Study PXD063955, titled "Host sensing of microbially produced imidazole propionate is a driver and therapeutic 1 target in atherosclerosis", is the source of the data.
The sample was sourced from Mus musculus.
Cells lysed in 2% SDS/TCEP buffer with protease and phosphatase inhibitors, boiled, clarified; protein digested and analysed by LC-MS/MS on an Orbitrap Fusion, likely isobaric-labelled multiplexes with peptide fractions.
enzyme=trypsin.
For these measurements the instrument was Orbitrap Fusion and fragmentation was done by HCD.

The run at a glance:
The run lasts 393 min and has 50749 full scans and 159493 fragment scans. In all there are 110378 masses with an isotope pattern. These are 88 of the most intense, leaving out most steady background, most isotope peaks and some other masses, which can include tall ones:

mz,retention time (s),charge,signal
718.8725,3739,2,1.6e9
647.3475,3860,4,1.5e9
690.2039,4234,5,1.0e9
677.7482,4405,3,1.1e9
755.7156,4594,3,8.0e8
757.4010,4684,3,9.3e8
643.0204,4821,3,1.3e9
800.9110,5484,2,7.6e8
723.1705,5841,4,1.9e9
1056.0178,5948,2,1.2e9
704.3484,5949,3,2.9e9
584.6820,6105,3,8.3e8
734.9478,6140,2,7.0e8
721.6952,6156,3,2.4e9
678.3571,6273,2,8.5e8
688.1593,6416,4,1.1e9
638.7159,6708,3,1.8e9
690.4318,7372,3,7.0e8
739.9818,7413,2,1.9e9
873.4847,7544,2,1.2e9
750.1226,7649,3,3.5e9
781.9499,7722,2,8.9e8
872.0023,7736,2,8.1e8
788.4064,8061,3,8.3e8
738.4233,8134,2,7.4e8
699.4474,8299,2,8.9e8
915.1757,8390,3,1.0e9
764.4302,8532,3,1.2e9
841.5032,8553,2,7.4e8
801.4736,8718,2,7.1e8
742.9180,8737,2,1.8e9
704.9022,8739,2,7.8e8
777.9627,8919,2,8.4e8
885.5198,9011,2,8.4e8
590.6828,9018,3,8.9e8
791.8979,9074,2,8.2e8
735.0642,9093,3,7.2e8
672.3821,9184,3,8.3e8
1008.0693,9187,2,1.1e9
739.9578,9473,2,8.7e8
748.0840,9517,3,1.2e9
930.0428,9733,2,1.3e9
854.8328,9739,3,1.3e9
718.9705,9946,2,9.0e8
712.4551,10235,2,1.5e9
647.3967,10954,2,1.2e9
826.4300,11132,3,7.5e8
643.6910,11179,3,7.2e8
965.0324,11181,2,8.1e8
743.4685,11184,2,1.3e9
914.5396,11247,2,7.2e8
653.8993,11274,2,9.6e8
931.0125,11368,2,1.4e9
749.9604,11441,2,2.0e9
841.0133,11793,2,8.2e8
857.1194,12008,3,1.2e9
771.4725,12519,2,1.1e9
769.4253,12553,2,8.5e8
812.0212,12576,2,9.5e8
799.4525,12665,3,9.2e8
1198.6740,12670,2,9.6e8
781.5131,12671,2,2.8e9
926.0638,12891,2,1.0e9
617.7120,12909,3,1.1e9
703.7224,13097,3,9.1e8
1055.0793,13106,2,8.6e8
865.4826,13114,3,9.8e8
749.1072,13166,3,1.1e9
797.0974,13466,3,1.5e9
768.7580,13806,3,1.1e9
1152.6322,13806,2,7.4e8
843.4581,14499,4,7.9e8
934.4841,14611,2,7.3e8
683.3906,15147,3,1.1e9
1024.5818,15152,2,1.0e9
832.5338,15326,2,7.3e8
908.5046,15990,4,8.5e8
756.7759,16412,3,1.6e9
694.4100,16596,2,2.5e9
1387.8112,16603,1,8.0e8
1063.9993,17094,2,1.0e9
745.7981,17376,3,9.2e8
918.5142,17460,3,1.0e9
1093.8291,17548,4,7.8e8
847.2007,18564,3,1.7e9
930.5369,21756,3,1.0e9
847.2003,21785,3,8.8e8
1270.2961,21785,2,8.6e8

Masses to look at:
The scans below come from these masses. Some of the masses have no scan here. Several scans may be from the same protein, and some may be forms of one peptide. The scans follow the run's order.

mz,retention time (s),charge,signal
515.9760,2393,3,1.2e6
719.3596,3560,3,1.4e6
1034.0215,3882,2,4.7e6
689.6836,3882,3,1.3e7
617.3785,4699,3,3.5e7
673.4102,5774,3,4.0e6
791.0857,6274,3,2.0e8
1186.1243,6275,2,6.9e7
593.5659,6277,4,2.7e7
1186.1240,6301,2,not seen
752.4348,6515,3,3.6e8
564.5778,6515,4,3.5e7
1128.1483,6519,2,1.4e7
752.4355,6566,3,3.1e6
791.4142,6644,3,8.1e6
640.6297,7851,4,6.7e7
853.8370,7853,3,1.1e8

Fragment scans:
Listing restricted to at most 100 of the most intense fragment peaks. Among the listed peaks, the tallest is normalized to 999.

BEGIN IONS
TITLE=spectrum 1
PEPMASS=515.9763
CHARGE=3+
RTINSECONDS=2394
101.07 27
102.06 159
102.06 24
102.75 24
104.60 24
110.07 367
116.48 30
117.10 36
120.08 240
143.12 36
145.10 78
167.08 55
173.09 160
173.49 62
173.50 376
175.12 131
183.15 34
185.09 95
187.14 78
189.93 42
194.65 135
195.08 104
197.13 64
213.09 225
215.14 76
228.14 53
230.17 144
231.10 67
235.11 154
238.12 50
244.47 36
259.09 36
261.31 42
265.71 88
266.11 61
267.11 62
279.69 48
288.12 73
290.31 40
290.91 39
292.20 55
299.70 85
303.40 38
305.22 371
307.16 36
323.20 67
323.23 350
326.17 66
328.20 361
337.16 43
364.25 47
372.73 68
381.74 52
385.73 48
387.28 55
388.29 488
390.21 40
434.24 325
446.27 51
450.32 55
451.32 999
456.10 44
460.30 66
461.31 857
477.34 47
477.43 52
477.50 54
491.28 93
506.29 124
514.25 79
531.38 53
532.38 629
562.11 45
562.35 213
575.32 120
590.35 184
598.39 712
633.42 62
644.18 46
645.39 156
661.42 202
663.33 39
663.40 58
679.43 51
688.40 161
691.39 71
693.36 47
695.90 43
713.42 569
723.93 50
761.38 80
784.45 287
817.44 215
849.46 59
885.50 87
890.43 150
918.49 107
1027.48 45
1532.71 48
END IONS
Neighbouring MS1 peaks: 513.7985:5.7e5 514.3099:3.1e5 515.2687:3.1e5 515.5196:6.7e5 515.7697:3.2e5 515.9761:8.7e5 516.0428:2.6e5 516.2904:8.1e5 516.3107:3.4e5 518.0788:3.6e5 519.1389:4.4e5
Candidate sequences:
- VK[TMTpro]ETADFK[TMTpro] (prob. 0.99)
Assigned peaks:
102.06 immonium E
120.08 immonium F
288.12 TAD internal
299.70 y2^2+
305.22 tag ion
372.73 b4-H2O^2+
381.74 b4^2+
451.32 y1
532.38 b2
598.39 y2
633.42 a3
645.39 K[TMTpro]ET-H2O internal
661.42 b3
663.40 K[TMTpro]ET internal
713.42 y3
723.93 y7^2+
784.45 y4
885.50 y5

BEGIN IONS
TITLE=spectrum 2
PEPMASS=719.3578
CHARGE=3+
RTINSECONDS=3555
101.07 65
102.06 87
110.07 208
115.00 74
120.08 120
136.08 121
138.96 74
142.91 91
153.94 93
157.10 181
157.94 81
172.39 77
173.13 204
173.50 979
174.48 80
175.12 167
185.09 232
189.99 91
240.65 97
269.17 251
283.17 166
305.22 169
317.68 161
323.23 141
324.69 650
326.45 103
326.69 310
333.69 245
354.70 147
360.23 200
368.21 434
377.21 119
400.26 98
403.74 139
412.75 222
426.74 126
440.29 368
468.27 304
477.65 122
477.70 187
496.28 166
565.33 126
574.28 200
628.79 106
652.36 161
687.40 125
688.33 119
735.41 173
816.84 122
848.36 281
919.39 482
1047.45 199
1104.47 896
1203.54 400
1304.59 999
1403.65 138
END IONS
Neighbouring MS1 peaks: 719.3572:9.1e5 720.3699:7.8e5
Candidate sequences:
- [TMTpro]-SPYTVTVGQAC[Carbamidomethyl]NPAAC[Carbamidomethyl]R (prob. 0.99)
Assigned peaks:
101.07 immonium Q
136.08 immonium Y
175.12 y1
305.22 tag ion
574.28 y5
652.36 b3
688.33 y6
735.41 b4-H2O
848.36 y7
919.39 y8
1047.45 y9
1104.47 y10
1203.54 y11
1304.59 y12
1403.65 y13

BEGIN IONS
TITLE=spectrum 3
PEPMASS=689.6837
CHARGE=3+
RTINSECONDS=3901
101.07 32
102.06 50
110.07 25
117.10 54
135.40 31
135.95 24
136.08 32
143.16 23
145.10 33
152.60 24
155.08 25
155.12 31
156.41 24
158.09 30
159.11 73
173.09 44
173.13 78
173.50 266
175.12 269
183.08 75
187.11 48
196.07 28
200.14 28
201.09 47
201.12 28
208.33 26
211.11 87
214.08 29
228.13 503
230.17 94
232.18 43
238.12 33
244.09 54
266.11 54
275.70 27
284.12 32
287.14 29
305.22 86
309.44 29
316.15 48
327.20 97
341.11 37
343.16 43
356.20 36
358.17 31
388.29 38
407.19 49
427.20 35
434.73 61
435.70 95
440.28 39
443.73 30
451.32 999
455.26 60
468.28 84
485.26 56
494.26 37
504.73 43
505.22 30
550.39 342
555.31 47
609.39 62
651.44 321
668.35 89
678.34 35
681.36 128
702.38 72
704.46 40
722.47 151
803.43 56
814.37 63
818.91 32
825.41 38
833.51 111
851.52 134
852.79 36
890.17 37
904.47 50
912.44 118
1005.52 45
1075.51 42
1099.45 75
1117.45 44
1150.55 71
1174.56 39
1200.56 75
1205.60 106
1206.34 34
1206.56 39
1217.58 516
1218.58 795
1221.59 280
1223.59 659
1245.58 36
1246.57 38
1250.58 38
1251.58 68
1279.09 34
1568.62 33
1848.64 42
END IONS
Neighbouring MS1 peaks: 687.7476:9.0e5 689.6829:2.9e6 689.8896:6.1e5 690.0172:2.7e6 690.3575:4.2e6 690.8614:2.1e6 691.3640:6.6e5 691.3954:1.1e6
Candidate sequences:
- VQVQDNEGC[Carbamidomethyl]SVEATVK[TMTpro] (prob. 0.99)
Assigned peaks:
101.07 immonium Q
102.06 immonium E
200.14 a2
211.11 b2-NH3
228.13 b2
275.70 y2^2+
305.22 tag ion
316.15 SVE internal
327.20 b3
343.16 VQD internal
356.20 QVQ internal
451.32 y1
455.26 b4
550.39 y2
651.44 y3
704.46 y4-H2O
722.47 y4
833.51 y5-H2O
851.52 y5
1099.45 b10-H2O
1117.45 b10

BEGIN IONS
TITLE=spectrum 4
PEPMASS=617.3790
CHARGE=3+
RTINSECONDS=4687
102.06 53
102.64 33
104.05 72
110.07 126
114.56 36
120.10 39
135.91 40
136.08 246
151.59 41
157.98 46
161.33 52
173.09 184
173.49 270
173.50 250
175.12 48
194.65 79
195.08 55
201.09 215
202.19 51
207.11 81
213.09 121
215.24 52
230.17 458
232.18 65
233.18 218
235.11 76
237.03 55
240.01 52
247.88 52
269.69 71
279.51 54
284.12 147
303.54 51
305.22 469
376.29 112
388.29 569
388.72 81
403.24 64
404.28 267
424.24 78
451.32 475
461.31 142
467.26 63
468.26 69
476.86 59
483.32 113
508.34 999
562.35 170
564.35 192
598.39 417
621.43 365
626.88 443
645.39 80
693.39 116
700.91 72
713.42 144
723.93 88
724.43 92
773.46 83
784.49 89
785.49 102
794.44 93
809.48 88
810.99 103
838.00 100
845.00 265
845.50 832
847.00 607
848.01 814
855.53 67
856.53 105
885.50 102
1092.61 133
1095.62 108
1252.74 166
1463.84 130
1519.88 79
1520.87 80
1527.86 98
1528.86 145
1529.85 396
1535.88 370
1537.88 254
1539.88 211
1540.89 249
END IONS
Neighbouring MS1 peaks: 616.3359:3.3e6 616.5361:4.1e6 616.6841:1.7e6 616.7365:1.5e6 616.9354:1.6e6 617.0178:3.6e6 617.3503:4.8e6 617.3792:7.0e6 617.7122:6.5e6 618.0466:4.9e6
Against scan 1, this peptide measures about 304.21 Da heavier. Recurring here: scan 1's y1, y2, y3, y5 and y7^2+.
Candidate sequences:
- [TMTpro]-VK[TMTpro]ETADFK[TMTpro] (prob. 0.98)
Assigned peaks:
102.06 immonium E
305.22 tag ion
376.29 a1
404.28 b1
451.32 y1
483.32 b3^2+
598.39 y2
626.88 b6^2+
713.42 y3
723.93 y7^2+
724.43 y7^2+ 13C
885.50 y5
1252.74 b6

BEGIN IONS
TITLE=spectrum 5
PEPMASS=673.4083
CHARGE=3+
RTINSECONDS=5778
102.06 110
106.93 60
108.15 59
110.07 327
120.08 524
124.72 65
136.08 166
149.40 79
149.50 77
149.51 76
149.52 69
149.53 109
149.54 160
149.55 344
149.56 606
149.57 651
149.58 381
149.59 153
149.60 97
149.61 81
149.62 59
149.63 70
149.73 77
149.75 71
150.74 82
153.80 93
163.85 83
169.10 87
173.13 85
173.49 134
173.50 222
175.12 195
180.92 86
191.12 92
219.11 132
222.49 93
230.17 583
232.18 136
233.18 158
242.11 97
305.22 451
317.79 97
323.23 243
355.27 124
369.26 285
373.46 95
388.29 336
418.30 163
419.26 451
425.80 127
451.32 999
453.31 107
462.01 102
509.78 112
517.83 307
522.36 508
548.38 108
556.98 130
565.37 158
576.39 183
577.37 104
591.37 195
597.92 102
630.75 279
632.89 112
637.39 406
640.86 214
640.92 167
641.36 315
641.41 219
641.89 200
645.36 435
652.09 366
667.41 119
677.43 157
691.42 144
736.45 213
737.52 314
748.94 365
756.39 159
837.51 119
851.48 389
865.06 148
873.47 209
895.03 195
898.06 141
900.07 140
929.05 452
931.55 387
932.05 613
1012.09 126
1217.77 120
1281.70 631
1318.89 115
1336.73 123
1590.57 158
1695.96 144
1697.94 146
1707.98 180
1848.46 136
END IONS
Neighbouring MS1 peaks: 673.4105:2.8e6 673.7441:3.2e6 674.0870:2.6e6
Candidate sequences:
- [TMTpro]-K[TMTpro]PAEFTVDAK[TMTpro] (prob. 0.99)
Assigned peaks:
102.06 immonium E
120.08 immonium F
305.22 tag ion
369.26 b1^2+
451.32 y1
453.31 b3^2+
517.83 b4^2+
522.36 y2
591.37 b5^2+
632.89 b6-H2O^2+
637.39 y3
641.36 y9^2+
641.89 b6^2+
667.41 parent-H2O^3+
691.42 b7^2+
736.45 y4
737.52 b1
748.94 b8^2+
837.51 y5
1281.70 y9

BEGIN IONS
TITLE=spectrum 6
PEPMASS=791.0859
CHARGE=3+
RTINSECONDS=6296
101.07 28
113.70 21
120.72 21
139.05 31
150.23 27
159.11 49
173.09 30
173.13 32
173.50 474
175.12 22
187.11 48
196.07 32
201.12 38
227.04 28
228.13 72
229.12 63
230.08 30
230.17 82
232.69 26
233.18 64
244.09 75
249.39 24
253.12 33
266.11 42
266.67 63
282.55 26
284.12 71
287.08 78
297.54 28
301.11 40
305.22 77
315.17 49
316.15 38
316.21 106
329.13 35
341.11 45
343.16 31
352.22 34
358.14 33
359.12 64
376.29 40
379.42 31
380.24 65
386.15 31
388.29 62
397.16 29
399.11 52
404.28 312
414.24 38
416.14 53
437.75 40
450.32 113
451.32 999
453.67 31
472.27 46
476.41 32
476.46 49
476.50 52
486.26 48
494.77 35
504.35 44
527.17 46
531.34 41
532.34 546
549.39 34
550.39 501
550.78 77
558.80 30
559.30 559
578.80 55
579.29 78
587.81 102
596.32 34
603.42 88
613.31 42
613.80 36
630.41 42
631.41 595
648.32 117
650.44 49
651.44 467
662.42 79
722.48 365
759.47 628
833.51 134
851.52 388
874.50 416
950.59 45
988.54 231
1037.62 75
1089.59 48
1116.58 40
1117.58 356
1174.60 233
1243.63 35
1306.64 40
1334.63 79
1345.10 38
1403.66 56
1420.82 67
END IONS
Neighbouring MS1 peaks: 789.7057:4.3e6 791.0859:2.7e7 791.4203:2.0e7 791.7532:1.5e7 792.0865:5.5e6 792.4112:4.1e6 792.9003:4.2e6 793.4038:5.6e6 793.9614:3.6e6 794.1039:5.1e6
Against scan 3, this peptide measures about 304.21 Da heavier. Shared peaks include that scan's y1, y2, y3, y4 and y5. Moved by the same mass: that scan's b2 to 532.34, b3 to 631.41, b4 to 759.47.
Candidate sequences:
- [TMTpro]-VQVQDNEGC[Carbamidomethyl]SVEATVK[TMTpro] (prob. 0.99)
Assigned peaks:
101.07 immonium Q
159.11 SV-CO internal
173.09 AT internal
173.13 TV-CO internal
187.11 SV internal
201.12 TV internal
228.13 QV internal
229.12 VE internal
230.08 DN internal
244.09 QD internal
301.11 NEG internal
305.22 tag ion
316.15 SVE internal
341.11 DNE-H2O internal
343.16 VQD internal
358.14 QDN internal
359.12 DNE internal
376.29 a1
404.28 b1
416.14 DNEG internal
451.32 y1
504.35 a2
532.34 b2
550.39 y2
603.42 a3
631.41 b3
651.44 y3
722.48 y4
759.47 b4
833.51 y5-H2O
851.52 y5
874.50 b5
950.59 y6
988.54 b6
1037.62 y7
1089.59 a7
1117.58 b7
1174.60 b8
1306.64 a9
1334.63 b9
1403.66 b10-H2O

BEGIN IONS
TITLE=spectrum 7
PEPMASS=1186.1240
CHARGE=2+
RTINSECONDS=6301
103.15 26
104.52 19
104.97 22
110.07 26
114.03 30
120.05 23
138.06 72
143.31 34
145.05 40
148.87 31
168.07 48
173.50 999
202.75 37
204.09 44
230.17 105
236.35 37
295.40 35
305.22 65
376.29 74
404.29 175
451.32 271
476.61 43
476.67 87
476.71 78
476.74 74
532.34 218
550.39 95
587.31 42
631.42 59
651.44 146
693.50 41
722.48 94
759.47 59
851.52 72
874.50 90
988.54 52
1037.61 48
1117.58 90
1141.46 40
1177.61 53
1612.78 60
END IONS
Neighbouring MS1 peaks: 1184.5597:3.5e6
The same neutral mass as scan 6, at another charge and at about the same time. The peaks in common include scan 6's b6, b7, y1, y2, y3, y4, y5 and y7.
Candidate sequences:
- [TMTpro]-VQVQDNEGC[Carbamidomethyl]SVEATVK[TMTpro] (prob. 0.99)
Assigned peaks:
305.22 tag ion
376.29 a1
404.29 b1
451.32 y1
532.34 b2
550.39 y2
631.42 b3
651.44 y3
722.48 y4
759.47 b4
851.52 y5
874.50 b5
988.54 b6
1037.61 y7
1117.58 b7
1177.61 parent-NH3^2+
1612.78 y12

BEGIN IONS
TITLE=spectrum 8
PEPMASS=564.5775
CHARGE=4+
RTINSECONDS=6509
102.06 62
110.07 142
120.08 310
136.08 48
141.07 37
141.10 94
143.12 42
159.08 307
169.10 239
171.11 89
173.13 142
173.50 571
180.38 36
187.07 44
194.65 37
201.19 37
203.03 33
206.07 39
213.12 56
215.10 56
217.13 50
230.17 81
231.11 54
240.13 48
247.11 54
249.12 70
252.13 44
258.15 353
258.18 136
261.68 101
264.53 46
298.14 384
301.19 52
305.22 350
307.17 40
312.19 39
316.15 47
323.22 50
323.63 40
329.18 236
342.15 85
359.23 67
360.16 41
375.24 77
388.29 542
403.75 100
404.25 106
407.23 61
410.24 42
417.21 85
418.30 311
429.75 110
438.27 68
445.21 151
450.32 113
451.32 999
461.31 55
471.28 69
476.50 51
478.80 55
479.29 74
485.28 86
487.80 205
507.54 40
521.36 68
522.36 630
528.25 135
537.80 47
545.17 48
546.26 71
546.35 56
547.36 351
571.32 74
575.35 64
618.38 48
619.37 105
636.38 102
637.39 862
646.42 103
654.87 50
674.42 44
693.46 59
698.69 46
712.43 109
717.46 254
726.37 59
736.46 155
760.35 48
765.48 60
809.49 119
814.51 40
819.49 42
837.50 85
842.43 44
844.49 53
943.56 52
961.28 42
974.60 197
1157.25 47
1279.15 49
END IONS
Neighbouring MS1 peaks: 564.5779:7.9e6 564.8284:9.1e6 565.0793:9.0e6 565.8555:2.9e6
Against scan 5, this peptide measures about 237.08 Da heavier. Shared peaks include that scan's y1, y2, y3, y4 and y5. Shifted by that mass, divided by the ion's charge: that scan's b1 to 974.60 (b7 here), b1^2+ to 487.80 (b7^2+ here).
Candidate sequences:
- TGVAVNK[TMTpro]PAEFTVDAK[TMTpro] (prob. 0.99)
Assigned peaks:
102.06 immonium E
120.08 immonium F
141.07 b2-H2O
159.08 b2
240.13 b3-H2O
258.15 b3
261.68 y2^2+
298.14 PAE internal
301.19 a4
305.22 tag ion
316.15 TVD internal
329.18 b4
410.24 b5-H2O
445.21 PAEF internal
451.32 y1
478.80 b7-H2O^2+
479.29 b7-NH3^2+
487.80 b7^2+
522.36 y2
546.26 PAEFT internal
619.37 y3-H2O
637.39 y3
646.42 VNK[TMTpro] internal
717.46 AVNK[TMTpro] internal
736.46 y4
819.49 y5-H2O
837.50 y5
974.60 b7

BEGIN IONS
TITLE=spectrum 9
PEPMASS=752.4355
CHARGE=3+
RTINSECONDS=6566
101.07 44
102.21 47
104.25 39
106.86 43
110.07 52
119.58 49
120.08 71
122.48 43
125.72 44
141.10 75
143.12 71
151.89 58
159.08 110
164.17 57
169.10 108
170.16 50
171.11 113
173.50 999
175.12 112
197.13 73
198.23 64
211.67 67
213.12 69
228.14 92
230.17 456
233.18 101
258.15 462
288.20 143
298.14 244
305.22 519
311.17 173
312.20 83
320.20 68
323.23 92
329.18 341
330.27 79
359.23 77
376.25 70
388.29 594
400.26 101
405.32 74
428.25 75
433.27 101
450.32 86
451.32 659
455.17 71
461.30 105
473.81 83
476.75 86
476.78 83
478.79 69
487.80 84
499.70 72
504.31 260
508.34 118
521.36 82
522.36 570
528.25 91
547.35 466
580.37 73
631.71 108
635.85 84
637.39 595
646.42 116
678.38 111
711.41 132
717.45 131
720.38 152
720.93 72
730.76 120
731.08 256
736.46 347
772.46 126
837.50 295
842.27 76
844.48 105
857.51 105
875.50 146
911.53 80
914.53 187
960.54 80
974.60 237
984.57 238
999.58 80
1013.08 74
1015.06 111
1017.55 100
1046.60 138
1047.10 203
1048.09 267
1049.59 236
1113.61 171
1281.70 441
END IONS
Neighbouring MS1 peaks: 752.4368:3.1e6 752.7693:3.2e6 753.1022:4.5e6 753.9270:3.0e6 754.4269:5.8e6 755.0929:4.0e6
The same neutral mass as scan 8, in a different charge state. The peaks in common include scan 8's b4, b7, b7^2+, y1, y2, y3, y4 and y5.
Candidate sequences:
- TGVAVNK[TMTpro]PAEFTVDAK[TMTpro] (prob. 0.99)
Assigned peaks:
120.08 immonium F
159.08 b2
228.14 GVA internal
258.15 b3
298.14 PAE internal
305.22 tag ion
311.17 b4-H2O
329.18 b4
400.26 a5
428.25 b5
451.32 y1
487.80 b7^2+
522.36 y2
637.39 y3
646.42 VNK[TMTpro] internal
736.46 y4
837.50 y5
857.51 y10^2+
914.53 y11^2+
974.60 b7
984.57 y6
999.58 y13^2+
1113.61 y7
1281.70 y9

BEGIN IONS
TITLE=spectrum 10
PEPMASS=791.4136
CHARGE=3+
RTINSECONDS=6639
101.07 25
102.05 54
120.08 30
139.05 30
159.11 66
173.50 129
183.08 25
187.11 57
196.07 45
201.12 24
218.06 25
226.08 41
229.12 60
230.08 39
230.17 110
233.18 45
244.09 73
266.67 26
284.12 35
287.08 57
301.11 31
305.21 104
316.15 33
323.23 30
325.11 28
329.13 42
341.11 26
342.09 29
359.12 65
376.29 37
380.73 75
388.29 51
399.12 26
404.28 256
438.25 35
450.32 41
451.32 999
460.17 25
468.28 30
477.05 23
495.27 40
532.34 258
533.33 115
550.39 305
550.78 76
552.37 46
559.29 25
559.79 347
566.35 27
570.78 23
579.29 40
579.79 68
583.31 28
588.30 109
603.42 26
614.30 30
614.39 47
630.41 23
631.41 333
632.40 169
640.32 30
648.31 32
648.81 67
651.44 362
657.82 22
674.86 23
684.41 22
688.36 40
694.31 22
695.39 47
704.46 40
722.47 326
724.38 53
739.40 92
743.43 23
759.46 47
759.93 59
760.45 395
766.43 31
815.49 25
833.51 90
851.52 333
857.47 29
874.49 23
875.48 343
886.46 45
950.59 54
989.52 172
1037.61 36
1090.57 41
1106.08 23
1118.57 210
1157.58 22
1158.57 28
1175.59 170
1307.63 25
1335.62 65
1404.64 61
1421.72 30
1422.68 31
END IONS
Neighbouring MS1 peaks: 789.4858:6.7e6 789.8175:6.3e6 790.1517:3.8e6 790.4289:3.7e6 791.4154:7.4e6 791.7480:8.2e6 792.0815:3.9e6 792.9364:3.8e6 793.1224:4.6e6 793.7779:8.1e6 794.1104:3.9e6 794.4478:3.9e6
Against scan 6, this peptide measures about 0.98 Da heavier. Recurring here: scan 6's b3, y1, y2, y3, y4, y5, y6 and y7. Moved by the same mass: scan 6's b4 to 760.45, b5 to 875.48, b6 to 989.52, b7 to 1118.57, b8 to 1175.59.
Candidate sequences:
- [TMTpro]-VQVQ[Deamidated]DNEGC[Carbamidomethyl]SVEATVK[TMTpro] (prob. 0.90)
- [TMTpro]-VQ[Deamidated]VQDNEGC[Carbamidomethyl]SVEATVK[TMTpro] (prob. 0.05)
The fragments leave the site open.
Assigned peaks (best match):
101.07 immonium Q
102.05 immonium E
159.11 SV-CO internal
187.11 SV internal
201.12 TV internal
218.06 GC[Carbamidomethyl] internal
226.08 NE-H2O internal
229.12 VQ[Deamidated] internal
230.08 DN internal
244.09 NE internal
301.11 NEG internal
305.21 tag ion
316.15 SVE internal
359.12 Q[Deamidated]DN internal
376.29 a1
404.28 b1
451.32 y1
532.34 b2
550.39 y2
603.42 a3
614.39 b3-NH3
631.41 b3
651.44 y3
704.46 y4-H2O
722.47 y4
743.43 b4-NH3
760.45 b4
833.51 y5-H2O
851.52 y5
857.47 b5-H2O
875.48 b5
950.59 y6
989.52 b6
1037.61 y7
1090.57 a7
1118.57 b7
1157.58 b8-H2O
1158.57 b8-NH3
1175.59 b8
1307.63 a9
1335.62 b9
1404.64 b10-H2O

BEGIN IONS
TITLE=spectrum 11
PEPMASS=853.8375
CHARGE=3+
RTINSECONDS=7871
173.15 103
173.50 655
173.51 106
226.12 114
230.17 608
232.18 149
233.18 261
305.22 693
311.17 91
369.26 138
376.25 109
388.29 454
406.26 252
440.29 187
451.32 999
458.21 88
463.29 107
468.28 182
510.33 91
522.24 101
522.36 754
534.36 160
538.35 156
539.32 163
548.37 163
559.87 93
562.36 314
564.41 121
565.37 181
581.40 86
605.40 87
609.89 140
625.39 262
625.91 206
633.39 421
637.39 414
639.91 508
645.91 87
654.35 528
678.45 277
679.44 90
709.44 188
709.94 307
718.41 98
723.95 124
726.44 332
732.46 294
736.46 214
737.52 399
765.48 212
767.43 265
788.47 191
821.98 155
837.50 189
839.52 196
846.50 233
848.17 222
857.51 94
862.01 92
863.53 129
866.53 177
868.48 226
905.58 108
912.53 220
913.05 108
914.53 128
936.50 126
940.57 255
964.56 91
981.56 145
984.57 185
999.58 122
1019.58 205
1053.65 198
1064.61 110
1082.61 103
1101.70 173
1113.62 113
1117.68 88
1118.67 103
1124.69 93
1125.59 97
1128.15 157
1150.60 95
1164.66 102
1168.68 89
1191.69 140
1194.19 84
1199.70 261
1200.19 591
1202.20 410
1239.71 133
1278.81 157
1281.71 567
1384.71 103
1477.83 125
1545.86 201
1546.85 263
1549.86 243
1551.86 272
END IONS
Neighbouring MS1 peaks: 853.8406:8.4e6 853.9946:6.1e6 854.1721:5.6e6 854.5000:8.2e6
Relative to scan 9, this peptide measures about 304.21 Da heavier. Shared peaks include that scan's y4, y5, y6, y7, y9, y10^2+, y11^2+ and y13^2+. Shifted by that mass: that scan's b2 to 463.29, b3 to 562.36, b4 to 633.39, b5 to 732.46, b7 to 1278.81.
Candidate sequences:
- [TMTpro]-TGVAVNK[TMTpro]PAEFTVDAK[TMTpro] (prob. 0.99)
Assigned peaks:
305.22 tag ion
406.26 b1
451.32 y1
463.29 b2
522.36 y2
534.36 a3
562.36 b3
605.40 a4
633.39 b4
637.39 y3
639.91 b7^2+
723.95 b9^2+
732.46 b5
736.46 y4
788.47 b10^2+
837.50 y5
846.50 b6
848.17 parent-NH3^3+
857.51 y10^2+
862.01 b11^2+
912.53 b12^2+
914.53 y11^2+
984.57 y6
999.58 y13^2+
1019.58 b14^2+
1113.62 y7
1278.81 b7
1281.71 y9

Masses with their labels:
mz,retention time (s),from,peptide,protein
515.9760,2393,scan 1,VK[TMTpro]ETADFK[TMTpro],Flna
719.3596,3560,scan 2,[TMTpro]-SPYTVTVGQAC[Carbamidomethyl]NPAAC[Carbamidomethyl]R,Flna
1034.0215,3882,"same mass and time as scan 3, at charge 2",VQVQDNEGC[Carbamidomethyl]SVEATVK[TMTpro],Flna
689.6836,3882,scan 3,VQVQDNEGC[Carbamidomethyl]SVEATVK[TMTpro],Flna
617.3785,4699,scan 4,[TMTpro]-VK[TMTpro]ETADFK[TMTpro],Flna
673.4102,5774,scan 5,[TMTpro]-K[TMTpro]PAEFTVDAK[TMTpro],Flna
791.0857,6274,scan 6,[TMTpro]-VQVQDNEGC[Carbamidomethyl]SVEATVK[TMTpro],Flna
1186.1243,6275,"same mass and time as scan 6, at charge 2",[TMTpro]-VQVQDNEGC[Carbamidomethyl]SVEATVK[TMTpro],Flna
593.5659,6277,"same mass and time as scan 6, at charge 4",[TMTpro]-VQVQDNEGC[Carbamidomethyl]SVEATVK[TMTpro],Flna
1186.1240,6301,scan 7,[TMTpro]-VQVQDNEGC[Carbamidomethyl]SVEATVK[TMTpro],Flna
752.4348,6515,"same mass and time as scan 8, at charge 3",TGVAVNK[TMTpro]PAEFTVDAK[TMTpro],Flna
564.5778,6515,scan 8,TGVAVNK[TMTpro]PAEFTVDAK[TMTpro],Flna
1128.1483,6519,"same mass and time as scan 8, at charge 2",TGVAVNK[TMTpro]PAEFTVDAK[TMTpro],Flna
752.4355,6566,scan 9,TGVAVNK[TMTpro]PAEFTVDAK[TMTpro],Flna
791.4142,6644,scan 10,[TMTpro]-VQVQ[Deamidated]DNEGC[Carbamidomethyl]SVEATVK[TMTpro] (site uncertain),Flna
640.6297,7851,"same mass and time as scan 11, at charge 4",[TMTpro]-TGVAVNK[TMTpro]PAEFTVDAK[TMTpro],Flna
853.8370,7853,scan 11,[TMTpro]-TGVAVNK[TMTpro]PAEFTVDAK[TMTpro],Flna

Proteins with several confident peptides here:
- Scans 1, 2, 3, 4, 5, 6, 7, 8, 9, 10 and 11: 5 peptides of Filamin-A (Flna, Q8BTM8). These scans cover residues 468-484, 497-504, 685-700 and 709-724 of its 2647 residues.